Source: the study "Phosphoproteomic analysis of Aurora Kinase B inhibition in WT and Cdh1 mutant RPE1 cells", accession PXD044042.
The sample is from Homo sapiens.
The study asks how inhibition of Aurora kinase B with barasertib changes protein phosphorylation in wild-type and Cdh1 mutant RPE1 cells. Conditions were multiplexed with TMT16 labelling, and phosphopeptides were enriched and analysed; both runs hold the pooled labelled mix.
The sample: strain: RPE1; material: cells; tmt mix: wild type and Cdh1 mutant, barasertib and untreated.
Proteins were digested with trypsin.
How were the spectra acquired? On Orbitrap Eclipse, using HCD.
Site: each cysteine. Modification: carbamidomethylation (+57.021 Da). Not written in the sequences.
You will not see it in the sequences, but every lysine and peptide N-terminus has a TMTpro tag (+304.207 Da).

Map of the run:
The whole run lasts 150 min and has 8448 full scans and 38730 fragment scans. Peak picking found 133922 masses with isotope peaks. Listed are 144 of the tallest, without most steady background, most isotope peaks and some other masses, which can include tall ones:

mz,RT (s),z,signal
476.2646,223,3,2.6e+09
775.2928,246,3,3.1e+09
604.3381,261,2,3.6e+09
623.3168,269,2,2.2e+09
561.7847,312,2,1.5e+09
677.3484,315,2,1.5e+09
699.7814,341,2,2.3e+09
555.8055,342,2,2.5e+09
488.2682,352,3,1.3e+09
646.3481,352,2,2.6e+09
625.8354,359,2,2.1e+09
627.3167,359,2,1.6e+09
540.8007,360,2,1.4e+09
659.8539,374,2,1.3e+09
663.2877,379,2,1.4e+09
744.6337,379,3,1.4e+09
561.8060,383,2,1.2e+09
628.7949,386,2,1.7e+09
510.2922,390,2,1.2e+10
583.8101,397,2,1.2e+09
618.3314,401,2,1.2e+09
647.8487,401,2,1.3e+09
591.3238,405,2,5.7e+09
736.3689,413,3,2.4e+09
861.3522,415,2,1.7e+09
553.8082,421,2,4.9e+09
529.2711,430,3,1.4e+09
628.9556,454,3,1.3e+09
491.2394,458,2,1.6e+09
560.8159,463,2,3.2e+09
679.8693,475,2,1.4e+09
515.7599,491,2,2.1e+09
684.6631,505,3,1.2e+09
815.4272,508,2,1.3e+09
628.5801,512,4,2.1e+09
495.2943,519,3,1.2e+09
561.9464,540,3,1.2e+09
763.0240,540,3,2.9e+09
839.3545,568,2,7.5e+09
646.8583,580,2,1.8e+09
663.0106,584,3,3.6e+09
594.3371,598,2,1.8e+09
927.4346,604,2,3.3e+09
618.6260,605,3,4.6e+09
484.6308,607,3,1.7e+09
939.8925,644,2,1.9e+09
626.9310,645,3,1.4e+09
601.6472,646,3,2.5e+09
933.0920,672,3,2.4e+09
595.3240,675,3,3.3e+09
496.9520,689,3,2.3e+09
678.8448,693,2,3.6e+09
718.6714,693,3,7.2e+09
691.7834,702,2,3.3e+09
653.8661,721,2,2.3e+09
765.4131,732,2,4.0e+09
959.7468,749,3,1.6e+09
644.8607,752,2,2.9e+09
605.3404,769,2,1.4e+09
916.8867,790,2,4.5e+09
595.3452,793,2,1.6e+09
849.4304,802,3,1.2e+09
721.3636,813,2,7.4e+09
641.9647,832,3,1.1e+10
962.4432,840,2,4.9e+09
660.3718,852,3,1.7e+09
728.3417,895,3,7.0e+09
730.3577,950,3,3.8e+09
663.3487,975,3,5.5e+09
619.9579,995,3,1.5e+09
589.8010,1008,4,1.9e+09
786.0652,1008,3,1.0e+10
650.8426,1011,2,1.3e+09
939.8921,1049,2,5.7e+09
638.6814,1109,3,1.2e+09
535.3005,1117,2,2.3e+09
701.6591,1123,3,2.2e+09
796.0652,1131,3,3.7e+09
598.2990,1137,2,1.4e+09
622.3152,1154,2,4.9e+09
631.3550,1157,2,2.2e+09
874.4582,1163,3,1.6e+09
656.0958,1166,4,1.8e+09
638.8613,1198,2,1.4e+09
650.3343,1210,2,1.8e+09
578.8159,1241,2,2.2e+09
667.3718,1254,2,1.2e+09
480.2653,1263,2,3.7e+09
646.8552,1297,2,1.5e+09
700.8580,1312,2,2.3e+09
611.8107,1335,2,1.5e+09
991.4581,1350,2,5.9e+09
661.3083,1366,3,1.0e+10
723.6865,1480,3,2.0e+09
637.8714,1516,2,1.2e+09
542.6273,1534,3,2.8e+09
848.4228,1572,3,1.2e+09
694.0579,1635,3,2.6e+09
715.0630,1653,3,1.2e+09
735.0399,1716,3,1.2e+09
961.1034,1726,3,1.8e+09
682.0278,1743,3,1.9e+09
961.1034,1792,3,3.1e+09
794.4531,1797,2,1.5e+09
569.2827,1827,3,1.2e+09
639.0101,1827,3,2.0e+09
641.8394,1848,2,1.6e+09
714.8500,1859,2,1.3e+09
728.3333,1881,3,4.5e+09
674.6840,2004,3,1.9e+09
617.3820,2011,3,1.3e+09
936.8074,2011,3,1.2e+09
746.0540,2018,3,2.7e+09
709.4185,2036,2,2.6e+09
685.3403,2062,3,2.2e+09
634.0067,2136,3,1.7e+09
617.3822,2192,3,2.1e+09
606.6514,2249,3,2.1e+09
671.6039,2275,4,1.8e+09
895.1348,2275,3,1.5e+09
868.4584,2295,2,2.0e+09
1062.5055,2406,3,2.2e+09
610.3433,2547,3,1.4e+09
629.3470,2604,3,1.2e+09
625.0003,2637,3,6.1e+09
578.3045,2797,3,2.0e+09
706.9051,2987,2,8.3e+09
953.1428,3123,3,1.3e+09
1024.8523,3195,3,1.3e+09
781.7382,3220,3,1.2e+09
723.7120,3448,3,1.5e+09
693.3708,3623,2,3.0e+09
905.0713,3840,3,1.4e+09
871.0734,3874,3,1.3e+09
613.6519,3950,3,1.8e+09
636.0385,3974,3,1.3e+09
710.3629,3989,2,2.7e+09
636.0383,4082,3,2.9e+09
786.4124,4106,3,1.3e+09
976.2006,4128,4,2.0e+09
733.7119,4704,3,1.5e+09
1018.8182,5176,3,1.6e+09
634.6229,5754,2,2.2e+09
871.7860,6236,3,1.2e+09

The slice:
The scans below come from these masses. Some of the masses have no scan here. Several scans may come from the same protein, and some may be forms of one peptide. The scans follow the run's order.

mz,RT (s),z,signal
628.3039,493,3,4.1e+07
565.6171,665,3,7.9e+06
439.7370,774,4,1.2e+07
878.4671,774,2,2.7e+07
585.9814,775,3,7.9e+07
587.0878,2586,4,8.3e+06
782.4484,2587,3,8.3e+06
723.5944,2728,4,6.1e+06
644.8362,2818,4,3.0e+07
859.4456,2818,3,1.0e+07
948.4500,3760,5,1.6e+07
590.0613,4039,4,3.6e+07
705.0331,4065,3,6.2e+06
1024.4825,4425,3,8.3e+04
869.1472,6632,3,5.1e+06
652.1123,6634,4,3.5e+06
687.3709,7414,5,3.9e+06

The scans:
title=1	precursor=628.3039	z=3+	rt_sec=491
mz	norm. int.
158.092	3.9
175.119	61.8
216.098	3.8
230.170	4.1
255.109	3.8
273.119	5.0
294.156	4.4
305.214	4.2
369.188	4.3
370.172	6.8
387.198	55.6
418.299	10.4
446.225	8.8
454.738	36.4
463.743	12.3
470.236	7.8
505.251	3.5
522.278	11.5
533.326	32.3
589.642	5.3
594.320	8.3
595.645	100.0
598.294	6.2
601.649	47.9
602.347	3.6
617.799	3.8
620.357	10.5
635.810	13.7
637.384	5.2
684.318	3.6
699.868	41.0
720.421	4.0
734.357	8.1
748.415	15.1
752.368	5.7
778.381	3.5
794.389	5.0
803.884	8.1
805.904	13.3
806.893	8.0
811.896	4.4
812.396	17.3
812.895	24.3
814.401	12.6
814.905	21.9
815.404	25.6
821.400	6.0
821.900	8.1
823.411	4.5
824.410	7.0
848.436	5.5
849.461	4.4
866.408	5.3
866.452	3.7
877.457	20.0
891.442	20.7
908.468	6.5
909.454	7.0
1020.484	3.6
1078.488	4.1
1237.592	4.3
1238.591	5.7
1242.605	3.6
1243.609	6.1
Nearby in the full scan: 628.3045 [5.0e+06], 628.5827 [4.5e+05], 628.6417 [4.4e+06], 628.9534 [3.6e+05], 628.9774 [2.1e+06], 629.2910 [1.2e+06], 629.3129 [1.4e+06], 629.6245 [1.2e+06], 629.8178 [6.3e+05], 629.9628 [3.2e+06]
Peak assignments: 158.092 is y1-NH3 | 175.119 is y1 | 216.098 is SQ internal | 273.119 is y2-NH3 | 305.214 is tag ion | 369.188 is y3-H2O | 370.172 is y3-NH3 | 387.198 is y3 | 418.299 is b1 | 454.738 is y8-H3PO4 2+ | 470.236 is y4-H3PO4 | 533.326 is b2 | 594.320 is b8 2+ | 595.645 is precursor-H3PO4 3+ | 598.294 is y5-H3PO4 | 602.347 is b3-H2O | 620.357 is b3 | 684.318 is y12-H3PO4 2+ | 699.868 is b10-H3PO4 2+ | 720.421 is a4 | 748.415 is b4 | 805.904 is b12-H3PO4 2+ | 849.461 is a5 | 877.457 is b5 | 908.468 is y8-H3PO4
Proposed peptide: LDSQEPGRQT[+79.9663]PDR (99%)

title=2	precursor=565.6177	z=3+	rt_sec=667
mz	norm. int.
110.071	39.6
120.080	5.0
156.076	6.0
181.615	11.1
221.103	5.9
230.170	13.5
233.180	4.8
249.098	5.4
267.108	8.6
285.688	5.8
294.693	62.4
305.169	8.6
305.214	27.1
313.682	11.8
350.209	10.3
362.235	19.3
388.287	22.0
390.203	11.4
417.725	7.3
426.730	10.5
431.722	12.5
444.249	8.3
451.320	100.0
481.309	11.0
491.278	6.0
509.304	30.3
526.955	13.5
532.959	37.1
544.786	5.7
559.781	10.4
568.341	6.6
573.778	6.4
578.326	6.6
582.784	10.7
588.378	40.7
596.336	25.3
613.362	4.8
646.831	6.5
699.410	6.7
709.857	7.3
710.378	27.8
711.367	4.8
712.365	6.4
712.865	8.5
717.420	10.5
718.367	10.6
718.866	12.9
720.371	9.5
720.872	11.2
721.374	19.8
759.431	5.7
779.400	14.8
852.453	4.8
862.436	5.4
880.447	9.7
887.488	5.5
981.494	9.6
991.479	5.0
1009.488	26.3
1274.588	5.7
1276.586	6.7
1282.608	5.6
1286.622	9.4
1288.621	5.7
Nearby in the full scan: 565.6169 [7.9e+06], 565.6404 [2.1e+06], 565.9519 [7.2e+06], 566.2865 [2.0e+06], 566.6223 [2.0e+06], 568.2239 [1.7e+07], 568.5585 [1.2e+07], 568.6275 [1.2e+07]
Peak assignments: 110.071 is imm. H | 120.080 is imm. F | 249.098 is EH-H2O internal | 267.108 is EH internal | 294.693 is y2 2+ | 305.214 is tag ion | 350.209 is y3-H2O 2+ | 362.235 is b1 | 444.249 is y5-H3PO4 2+ | 451.320 is y1 | 481.309 is a2 | 509.304 is b2 | 532.959 is precursor-H3PO4 3+ | 544.786 is y7-H3PO4 2+ | 568.341 is a3 | 573.778 is b8-H3PO4 2+ | 578.326 is b3-H2O | 588.378 is y2 | 596.336 is b3 | 699.410 is y3-H2O | 710.378 is b4 | 717.420 is y3 | 779.400 is b5-H3PO4 | 880.447 is b6-H3PO4 | 887.488 is y5-H3PO4 | 1009.488 is b7-H3PO4
Proposed peptide: GFSNS[+79.9663]TEHK (90%) / GFSNST[+79.9663]EHK (5%)
Positional isomers that this scan does not fully resolve.

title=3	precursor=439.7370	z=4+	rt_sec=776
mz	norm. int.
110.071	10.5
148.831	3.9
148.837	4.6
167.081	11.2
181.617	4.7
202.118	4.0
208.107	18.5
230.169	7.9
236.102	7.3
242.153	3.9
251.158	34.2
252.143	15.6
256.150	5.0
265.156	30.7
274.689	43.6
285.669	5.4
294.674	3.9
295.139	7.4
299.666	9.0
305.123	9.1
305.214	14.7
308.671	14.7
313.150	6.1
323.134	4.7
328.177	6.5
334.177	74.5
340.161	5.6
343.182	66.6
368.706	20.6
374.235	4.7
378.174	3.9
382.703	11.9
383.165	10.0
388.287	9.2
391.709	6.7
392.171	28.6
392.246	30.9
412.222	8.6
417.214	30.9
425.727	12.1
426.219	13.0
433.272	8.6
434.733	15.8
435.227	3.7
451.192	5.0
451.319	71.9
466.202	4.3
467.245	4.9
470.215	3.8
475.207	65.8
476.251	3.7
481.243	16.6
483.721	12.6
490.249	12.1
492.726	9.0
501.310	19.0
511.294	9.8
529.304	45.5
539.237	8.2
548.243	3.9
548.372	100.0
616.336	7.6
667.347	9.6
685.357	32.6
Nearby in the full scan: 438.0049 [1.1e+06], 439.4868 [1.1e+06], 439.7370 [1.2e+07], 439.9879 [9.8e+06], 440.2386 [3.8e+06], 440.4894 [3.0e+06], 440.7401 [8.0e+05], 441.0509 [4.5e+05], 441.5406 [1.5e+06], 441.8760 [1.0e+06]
Peak assignments: 110.071 is imm. H | 256.150 is b2-H2O 2+ | 265.156 is b2 2+ | 274.689 is y2 2+ | 295.139 is PSQ-H2O internal | 299.666 is b3-H2O 2+ | 305.214 is tag ion | 308.671 is b3 2+ | 313.150 is PSQ internal | 343.182 is b4-H3PO4 2+ | 383.165 is b4-H2O 2+ | 391.709 is b5-H3PO4 2+ | 392.171 is b4 2+ | 392.246 is b1 | 451.319 is y1 | 475.207 is b6-H2O 2+ | 501.310 is a2 | 511.294 is b2-H2O | 529.304 is b2 | 539.237 is b7-H2O 2+ | 548.243 is b7 2+ | 548.372 is y2 | 616.336 is b3 | 685.357 is b4-H3PO4
Proposed peptide: SHSS[+79.9663]PSQIPK (98%)

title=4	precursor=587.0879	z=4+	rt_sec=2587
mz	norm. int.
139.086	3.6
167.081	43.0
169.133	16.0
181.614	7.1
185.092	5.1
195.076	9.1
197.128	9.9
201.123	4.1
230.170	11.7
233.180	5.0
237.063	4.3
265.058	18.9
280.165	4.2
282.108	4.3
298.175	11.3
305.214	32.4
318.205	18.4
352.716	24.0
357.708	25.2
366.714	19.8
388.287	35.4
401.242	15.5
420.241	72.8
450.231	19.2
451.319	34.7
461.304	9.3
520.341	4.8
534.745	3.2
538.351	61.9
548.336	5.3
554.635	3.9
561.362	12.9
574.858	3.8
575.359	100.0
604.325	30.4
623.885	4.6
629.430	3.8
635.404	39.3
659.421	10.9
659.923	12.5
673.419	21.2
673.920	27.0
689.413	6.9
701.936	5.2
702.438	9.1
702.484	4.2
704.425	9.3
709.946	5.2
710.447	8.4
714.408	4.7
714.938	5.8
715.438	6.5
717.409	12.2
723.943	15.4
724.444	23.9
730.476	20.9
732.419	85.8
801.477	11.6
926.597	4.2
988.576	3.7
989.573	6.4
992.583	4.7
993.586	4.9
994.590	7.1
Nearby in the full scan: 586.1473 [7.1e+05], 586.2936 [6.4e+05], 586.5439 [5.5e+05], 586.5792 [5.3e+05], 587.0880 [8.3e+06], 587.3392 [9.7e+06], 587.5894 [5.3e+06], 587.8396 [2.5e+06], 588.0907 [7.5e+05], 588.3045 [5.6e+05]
Peak assignments: 167.081 is PS-H2O internal | 169.133 is PV-CO internal | 185.092 is PS internal | 197.128 is PV internal | 201.123 is SI internal | 237.063 is PS[+79.9663]-CO internal | 265.058 is PS[+79.9663] internal | 280.165 is PSI-H2O internal | 298.175 is PSI internal | 305.214 is tag ion | 318.205 is y3 2+ | 352.716 is y4-H3PO4 2+ | 401.242 is y5-H3PO4 2+ | 420.241 is b1 | 450.231 is y5 2+ | 451.319 is y1 | 520.341 is y2-H2O | 538.351 is y2 | 575.359 is b5 2+ | 604.325 is b3 | 623.885 is b6 2+ | 629.430 is KPV internal | 635.404 is y3 | 673.419 is b7 2+ | 673.920 is b7 2+ 13C | 689.413 is a4 | 704.425 is y4-H3PO4 | 714.938 is b8-H2O 2+ | 715.438 is b8-H2O 2+ 13C | 717.409 is b4 | 723.943 is b8 2+ | 724.444 is b8 2+ 13C | 730.476 is PSIK internal | 801.477 is y5-H3PO4 | 926.597 is PSIKPV internal
Proposed peptide: DPSIKPVTPS[+79.9663]PSK (99%)

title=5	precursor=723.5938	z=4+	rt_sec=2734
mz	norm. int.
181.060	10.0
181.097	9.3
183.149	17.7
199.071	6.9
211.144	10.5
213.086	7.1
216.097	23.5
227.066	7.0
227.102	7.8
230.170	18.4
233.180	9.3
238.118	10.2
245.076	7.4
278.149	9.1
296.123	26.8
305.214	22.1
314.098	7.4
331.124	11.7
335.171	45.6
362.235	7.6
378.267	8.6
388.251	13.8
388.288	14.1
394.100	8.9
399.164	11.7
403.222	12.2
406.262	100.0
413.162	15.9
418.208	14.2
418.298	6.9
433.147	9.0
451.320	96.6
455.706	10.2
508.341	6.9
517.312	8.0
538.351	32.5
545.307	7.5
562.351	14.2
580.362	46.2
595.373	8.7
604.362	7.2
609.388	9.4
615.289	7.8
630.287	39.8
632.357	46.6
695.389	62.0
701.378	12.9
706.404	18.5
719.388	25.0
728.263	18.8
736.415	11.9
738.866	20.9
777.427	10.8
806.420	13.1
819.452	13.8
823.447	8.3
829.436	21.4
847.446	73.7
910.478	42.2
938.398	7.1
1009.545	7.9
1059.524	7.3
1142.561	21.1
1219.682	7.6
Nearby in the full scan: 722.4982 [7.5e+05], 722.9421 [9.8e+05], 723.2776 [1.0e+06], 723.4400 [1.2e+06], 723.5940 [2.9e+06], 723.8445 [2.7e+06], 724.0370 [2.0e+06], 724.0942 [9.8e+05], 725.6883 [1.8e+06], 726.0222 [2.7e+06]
Peak assignments: 183.149 is PL-CO internal | 211.144 is PL internal | 213.086 is PD internal | 216.097 is SQ internal | 227.066 is DE-H2O internal | 227.102 is PE internal | 245.076 is DE internal | 305.214 is tag ion | 331.124 is SQD internal | 378.267 is a1 | 394.100 is PDT[+79.9663] internal | 403.222 is y4-H2O 2+ | 406.262 is b1 | 433.147 is T[+79.9663]PPG internal | 451.320 is y1 | 562.351 is y2-H2O | 580.362 is y2 | 604.362 is a3 | 632.357 is b3 | 695.389 is y3 | 701.378 is b4-H2O | 719.388 is b4 | 777.427 is y12-H3PO4 2+ | 806.420 is y4-NH3 | 819.452 is a5 | 823.447 is y4 | 829.436 is b5-H2O | 847.446 is b5 | 910.478 is y5 | 1009.545 is y6 | 1059.524 is b7 | 1142.561 is b8-H3PO4 | 1219.682 is y8
Proposed peptide: TPESQPDT[+79.9663]PPGT[+79.9663]PLVSQDEK (99%)

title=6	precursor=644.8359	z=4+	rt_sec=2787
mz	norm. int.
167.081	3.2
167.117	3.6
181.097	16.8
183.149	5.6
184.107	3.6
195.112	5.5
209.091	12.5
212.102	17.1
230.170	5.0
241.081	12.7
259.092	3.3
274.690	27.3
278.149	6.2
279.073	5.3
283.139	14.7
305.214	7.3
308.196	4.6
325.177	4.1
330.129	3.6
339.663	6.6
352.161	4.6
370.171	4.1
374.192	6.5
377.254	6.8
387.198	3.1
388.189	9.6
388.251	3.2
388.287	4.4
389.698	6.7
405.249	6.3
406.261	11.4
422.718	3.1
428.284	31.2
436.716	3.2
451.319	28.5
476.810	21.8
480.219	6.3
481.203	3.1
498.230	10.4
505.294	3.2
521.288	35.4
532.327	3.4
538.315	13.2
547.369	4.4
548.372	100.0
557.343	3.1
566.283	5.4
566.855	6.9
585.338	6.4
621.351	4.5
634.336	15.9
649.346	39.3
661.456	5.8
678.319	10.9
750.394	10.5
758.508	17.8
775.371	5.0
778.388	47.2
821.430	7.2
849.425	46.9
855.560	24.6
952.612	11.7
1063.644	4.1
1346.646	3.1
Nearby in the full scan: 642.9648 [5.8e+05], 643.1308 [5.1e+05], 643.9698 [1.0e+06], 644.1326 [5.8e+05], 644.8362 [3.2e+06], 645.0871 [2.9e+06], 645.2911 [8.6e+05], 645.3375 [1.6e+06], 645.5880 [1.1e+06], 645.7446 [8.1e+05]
Peak assignments: 167.117 is PP-CO internal | 184.107 is PN-CO internal | 195.112 is PP internal | 212.102 is PN internal | 274.690 is y2 2+ | 279.073 is PT[+79.9663] internal | 283.139 is APN internal | 305.214 is tag ion | 308.196 is PPL internal | 370.171 is PNAS internal | 405.249 is PPPL internal | 406.261 is b1 | 428.284 is y5 2+ | 451.319 is y1 | 476.810 is y6 2+ | 498.230 is PNASQ internal | 521.288 is b2 | 548.372 is y2 | 566.855 is y8-H3PO4 2+ | 621.351 is a3 | 649.346 is b3 | 661.456 is y3 | 750.394 is y11-NH3 2+ | 758.508 is y4 | 778.388 is b4 | 821.430 is a5 | 849.425 is b5 | 855.560 is y5 | 952.612 is y6 | 1346.646 is b10
Proposed peptide: TDQEAPNASQPT[+79.9663]PPPLPK (98%)

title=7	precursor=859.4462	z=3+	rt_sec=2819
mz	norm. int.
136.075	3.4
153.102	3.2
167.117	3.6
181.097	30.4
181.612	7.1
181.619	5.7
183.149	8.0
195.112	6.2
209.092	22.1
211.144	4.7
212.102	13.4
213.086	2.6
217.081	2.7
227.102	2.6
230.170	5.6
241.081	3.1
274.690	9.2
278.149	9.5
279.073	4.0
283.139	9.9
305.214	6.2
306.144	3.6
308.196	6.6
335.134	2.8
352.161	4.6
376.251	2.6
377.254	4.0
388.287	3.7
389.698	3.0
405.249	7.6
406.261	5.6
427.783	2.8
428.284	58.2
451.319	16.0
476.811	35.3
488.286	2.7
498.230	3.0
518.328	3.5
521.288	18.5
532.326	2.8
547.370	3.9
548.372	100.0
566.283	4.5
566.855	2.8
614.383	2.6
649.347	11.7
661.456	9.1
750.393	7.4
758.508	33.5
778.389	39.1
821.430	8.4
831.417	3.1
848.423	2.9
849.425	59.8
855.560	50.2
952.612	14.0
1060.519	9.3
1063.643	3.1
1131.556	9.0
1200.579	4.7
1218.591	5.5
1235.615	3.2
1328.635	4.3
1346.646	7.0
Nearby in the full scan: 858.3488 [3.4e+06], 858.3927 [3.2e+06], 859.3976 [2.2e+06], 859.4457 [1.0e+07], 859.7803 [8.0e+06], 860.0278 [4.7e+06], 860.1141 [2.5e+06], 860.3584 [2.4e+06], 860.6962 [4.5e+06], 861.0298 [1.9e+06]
Same neutral mass as scan 6, in a different charge state. The peaks in common include scan 6's y2, y2 2+, y3, y4, y5, y5 2+, y6 and y6 2+.
Peak assignments: 167.117 is PP-CO internal | 183.149 is PL-CO internal | 195.112 is PP internal | 211.144 is PL internal | 212.102 is PN internal | 274.690 is y2 2+ | 279.073 is PT[+79.9663] internal | 283.139 is APN internal | 305.214 is tag ion | 308.196 is PPL internal | 405.249 is PPPL internal | 406.261 is b1 | 428.284 is y5 2+ | 451.319 is y1 | 476.811 is y6 2+ | 498.230 is PNASQ internal | 518.328 is y7-H3PO4 2+ | 521.288 is b2 | 548.372 is y2 | 566.855 is y8-H3PO4 2+ | 649.347 is b3 | 661.456 is y3 | 750.393 is y11-NH3 2+ | 758.508 is y4 | 778.389 is b4 | 821.430 is a5 | 831.417 is b5-H2O | 849.425 is b5 | 855.560 is y5 | 952.612 is y6 | 1060.519 is b7 | 1131.556 is b8 | 1200.579 is b9-H2O | 1218.591 is b9 | 1328.635 is b10-H2O | 1346.646 is b10
Proposed peptide: TDQEAPNASQPT[+79.9663]PPPLPK (99%)

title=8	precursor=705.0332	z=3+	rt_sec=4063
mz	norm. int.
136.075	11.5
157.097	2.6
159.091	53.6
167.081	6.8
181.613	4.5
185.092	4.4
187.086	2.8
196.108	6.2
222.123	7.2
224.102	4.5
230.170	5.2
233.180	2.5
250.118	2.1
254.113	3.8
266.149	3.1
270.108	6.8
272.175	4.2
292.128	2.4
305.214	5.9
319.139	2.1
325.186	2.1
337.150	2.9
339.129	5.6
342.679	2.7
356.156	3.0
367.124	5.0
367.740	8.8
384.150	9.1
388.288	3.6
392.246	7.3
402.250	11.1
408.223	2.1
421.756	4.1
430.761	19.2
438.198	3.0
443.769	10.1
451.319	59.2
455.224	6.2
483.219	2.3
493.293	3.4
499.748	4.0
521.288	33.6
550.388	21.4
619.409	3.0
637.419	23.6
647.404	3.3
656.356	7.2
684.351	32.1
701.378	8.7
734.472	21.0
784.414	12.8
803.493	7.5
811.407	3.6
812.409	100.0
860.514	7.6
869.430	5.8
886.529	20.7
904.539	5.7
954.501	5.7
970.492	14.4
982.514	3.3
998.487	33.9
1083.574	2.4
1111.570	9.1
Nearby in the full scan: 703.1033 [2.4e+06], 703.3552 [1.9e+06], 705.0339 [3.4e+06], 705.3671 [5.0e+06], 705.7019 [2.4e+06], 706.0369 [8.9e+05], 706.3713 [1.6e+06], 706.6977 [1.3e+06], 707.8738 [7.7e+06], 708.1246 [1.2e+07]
Peak assignments: 136.075 is imm. Y | 157.097 is PS-CO internal | 159.091 is imm. W | 167.081 is PS-H2O internal | 185.092 is PS internal | 292.128 is YQ internal | 305.214 is tag ion | 367.740 is y4 2+ | 392.246 is b1 | 402.250 is y5-H3PO4 2+ | 451.319 is y1 | 493.293 is a2 | 521.288 is b2 | 550.388 is y2 | 619.409 is y3-H2O | 637.419 is y3 | 656.356 is a3 | 684.351 is b3 | 734.472 is y4 | 784.414 is a4 | 803.493 is y5-H3PO4 | 812.409 is b4 | 904.539 is y6-H3PO4 | 970.492 is a5 | 998.487 is b5 | 1083.574 is a6 | 1111.570 is b6
Proposed peptide: SEYQWITS[+79.9663]PSVK (98%)

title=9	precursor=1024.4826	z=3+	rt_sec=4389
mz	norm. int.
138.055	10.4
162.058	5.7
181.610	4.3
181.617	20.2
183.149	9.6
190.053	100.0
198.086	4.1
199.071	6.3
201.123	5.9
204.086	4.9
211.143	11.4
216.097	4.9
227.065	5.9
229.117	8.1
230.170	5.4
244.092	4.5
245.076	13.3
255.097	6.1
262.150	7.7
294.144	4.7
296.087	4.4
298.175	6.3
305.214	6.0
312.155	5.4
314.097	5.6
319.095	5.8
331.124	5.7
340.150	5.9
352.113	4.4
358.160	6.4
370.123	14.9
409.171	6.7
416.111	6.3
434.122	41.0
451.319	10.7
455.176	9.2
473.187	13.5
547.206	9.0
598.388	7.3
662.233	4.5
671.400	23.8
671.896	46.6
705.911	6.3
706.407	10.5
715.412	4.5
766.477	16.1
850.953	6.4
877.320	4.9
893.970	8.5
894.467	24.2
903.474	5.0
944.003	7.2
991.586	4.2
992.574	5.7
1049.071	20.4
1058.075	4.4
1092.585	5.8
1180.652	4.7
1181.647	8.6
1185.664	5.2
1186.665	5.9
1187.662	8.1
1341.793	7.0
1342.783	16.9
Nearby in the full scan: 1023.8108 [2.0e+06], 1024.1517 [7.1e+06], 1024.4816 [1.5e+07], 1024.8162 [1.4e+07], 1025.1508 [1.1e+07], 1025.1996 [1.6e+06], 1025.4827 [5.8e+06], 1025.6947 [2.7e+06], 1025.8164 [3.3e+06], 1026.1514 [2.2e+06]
Peak assignments: nothing assigned
Proposed peptide: no peptide assigned

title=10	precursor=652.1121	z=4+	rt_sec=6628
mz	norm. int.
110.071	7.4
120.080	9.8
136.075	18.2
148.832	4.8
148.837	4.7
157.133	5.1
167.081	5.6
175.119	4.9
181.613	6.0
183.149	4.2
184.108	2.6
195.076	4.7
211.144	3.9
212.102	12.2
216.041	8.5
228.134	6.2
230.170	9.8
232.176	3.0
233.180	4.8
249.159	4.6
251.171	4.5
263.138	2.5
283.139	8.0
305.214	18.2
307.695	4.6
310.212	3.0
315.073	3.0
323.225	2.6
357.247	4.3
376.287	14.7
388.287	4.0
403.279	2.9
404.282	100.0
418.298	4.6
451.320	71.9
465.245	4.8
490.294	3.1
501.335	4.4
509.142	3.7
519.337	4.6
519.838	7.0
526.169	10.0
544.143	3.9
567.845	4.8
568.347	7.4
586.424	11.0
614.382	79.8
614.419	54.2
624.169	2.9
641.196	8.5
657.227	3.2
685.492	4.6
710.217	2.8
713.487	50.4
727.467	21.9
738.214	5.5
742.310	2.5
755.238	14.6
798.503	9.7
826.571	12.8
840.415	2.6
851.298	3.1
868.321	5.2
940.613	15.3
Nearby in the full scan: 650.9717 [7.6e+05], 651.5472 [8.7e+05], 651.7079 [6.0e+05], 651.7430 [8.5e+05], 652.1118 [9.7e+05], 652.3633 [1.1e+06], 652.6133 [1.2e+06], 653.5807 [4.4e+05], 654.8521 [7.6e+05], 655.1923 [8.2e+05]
Peak assignments: 136.075 is imm. Y | 183.149 is PI-CO internal | 184.108 is NP-CO internal | 211.144 is PI internal | 212.102 is NP internal | 216.041 is imm. Y(ph) | 228.134 is IN internal | 283.139 is PNA internal | 305.214 is tag ion | 307.695 is y2 2+ | 310.212 is PIV internal | 315.073 is AY[+79.9663] internal | 376.287 is a1 | 404.282 is b1 | 451.320 is y1 | 501.335 is b2 | 526.169 is PNAY[+79.9663] internal | 544.143 is NAY[+79.9663]D internal | 586.424 is a3 | 614.382 is y2 | 614.419 is b3 | 641.196 is PNAY[+79.9663]D internal | 685.492 is a4 | 713.487 is b4 | 727.467 is y3 | 755.238 is PNAY[+79.9663]DN internal | 798.503 is y4 | 826.571 is b5 | 940.613 is b6
Proposed peptide: VPIVINPNAY[+79.9663]DNLAIYK (99%)

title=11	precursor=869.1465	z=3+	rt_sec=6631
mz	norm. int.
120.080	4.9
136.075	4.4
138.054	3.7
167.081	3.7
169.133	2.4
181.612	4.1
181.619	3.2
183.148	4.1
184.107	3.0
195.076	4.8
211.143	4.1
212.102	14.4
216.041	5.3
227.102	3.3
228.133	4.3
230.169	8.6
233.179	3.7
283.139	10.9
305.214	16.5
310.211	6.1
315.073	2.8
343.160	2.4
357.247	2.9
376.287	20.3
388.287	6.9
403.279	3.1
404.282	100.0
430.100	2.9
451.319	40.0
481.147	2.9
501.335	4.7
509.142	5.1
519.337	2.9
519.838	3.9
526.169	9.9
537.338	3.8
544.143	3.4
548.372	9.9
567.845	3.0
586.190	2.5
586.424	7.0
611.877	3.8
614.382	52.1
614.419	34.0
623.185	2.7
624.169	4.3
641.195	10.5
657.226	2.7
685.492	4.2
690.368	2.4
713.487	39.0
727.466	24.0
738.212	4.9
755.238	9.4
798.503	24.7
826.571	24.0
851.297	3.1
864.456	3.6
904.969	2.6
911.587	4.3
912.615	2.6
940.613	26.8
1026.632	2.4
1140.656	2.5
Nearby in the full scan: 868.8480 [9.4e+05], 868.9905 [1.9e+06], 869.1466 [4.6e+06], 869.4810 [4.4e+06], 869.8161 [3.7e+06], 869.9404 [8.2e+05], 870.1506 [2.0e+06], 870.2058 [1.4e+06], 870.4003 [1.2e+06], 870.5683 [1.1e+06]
Same neutral mass as scan 10, at another charge and at about the same time. The peaks in common include that scan's b3, b4, b5, b6, y1, y2, y3 and y4.
Peak assignments: 136.075 is imm. Y | 183.148 is PI-CO internal | 184.107 is NP-CO internal | 211.143 is PI internal | 212.102 is NP internal | 216.041 is imm. Y(ph) | 228.133 is IN internal | 283.139 is PNA internal | 305.214 is tag ion | 310.211 is PIV internal | 315.073 is AY[+79.9663] internal | 343.160 is DNL internal | 376.287 is a1 | 404.282 is b1 | 430.100 is AY[+79.9663]D internal | 451.319 is y1 | 501.335 is b2 | 526.169 is PNAY[+79.9663] internal | 537.338 is PIVIN internal | 544.143 is NAY[+79.9663]D internal | 586.190 is Y[+79.9663]DNL internal | 586.424 is a3 | 614.382 is y2 | 614.419 is b3 | 641.195 is PNAY[+79.9663]D internal | 685.492 is a4 | 713.487 is b4 | 727.466 is y3 | 755.238 is PNAY[+79.9663]DN internal | 798.503 is y4 | 826.571 is b5 | 911.587 is y5 | 912.615 is a6 | 940.613 is b6 | 1140.656 is y7
Proposed peptide: VPIVINPNAY[+79.9663]DNLAIYK (99%)

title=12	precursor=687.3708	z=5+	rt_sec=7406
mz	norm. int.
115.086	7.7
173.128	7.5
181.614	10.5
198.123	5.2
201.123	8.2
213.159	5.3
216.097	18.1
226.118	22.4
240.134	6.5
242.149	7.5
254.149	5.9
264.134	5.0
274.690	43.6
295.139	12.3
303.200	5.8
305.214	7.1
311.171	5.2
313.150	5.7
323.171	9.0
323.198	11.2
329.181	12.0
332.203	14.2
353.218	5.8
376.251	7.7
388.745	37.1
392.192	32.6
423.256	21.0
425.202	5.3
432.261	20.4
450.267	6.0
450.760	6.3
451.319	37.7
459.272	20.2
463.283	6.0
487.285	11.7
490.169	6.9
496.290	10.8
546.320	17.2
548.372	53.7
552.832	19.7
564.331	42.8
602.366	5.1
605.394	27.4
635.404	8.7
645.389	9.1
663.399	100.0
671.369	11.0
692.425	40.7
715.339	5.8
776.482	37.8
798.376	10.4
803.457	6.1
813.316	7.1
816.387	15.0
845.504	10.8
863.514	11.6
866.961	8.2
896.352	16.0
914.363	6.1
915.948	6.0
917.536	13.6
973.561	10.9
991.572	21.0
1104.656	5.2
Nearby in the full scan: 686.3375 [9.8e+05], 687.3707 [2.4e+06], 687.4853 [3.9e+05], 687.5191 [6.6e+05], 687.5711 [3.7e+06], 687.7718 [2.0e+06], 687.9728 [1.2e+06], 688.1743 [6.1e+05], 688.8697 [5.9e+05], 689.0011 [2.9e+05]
Peak assignments: 173.128 is TV-CO internal | 198.123 is QP-CO internal | 201.123 is TV internal | 213.159 is VL internal | 216.097 is SQ internal | 226.118 is QP internal | 242.149 is QI internal | 274.690 is y2 2+ | 295.139 is PQS-H2O internal | 303.200 is y3 2+ | 305.214 is tag ion | 311.171 is LSQ-H2O internal | 313.150 is PQS internal | 323.171 is QPP internal | 329.181 is LSQ internal | 376.251 is b1 | 425.202 is PPET internal | 450.267 is y6-H2O 2+ | 450.760 is y6-NH3 2+ | 451.319 is y1 | 459.272 is y6 2+ | 463.283 is b2 | 490.169 is PPQS[+79.9663] internal | 546.320 is b3-H2O | 548.372 is y2 | 564.331 is b3 | 605.394 is y3 | 635.404 is a4 | 645.389 is b4-H2O | 663.399 is b4 | 671.369 is y10 2+ | 692.425 is y4 | 776.482 is b5 | 803.457 is y5-NH3 | 845.504 is b6-H2O | 863.514 is b6 | 866.961 is y14-H3PO4 2+ | 915.948 is y14 2+ | 917.536 is y6 | 973.561 is b7-H2O | 991.572 is b7 | 1104.656 is b8
Proposed peptide: ASTVLSQIVASIQPPQS[+79.9663]PPETPQSGPK (85%) / ASTVLSQIVAS[+79.9663]IQPPQSPPETPQSGPK (5%) / ASTVLSQIVASIQPPQSPPET[+79.9663]PQSGPK (5%)
Positional isomers that this scan does not fully resolve.

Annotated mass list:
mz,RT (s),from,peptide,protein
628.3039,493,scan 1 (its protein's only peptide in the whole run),LDSQEPGRQT[+79.9663]PDR,CXorf38 (rests on one peptide)
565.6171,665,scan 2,GFSNS[+79.9663]TEHK (site uncertain),PEAK1
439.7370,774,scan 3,SHSS[+79.9663]PSQIPK,PEAK1
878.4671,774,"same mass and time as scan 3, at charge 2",SHSS[+79.9663]PSQIPK,PEAK1
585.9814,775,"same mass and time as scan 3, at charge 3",SHSS[+79.9663]PSQIPK,PEAK1
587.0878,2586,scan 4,DPSIKPVTPS[+79.9663]PSK,PEAK1
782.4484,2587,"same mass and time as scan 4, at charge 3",DPSIKPVTPS[+79.9663]PSK,PEAK1
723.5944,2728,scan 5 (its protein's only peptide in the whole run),TPESQPDT[+79.9663]PPGT[+79.9663]PLVSQDEK,PNKP (rests on one peptide)
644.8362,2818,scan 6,TDQEAPNASQPT[+79.9663]PPPLPK,PEAK1
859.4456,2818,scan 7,TDQEAPNASQPT[+79.9663]PPPLPK,PEAK1
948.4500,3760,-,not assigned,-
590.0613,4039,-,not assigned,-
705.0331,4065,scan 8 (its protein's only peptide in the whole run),SEYQWITS[+79.9663]PSVK,CEP78 (rests on one peptide)
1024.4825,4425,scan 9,not assigned,-
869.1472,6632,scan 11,VPIVINPNAY[+79.9663]DNLAIYK,PEAK1
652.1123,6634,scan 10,VPIVINPNAY[+79.9663]DNLAIYK,PEAK1
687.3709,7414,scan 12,ASTVLSQIVASIQPPQS[+79.9663]PPETPQSGPK (site uncertain),PEAK1

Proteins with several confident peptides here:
- Scans 2, 3, 4, 6, 7, 10, 11 and 12: 6 peptides of Inactive tyrosine-protein kinase PEAK1 (PEAK1, Q9H792). These scans cover residues 626-642, 690-698, 763-789, 845-857, 1033-1042 and 1140-1157 of its 1746 residues.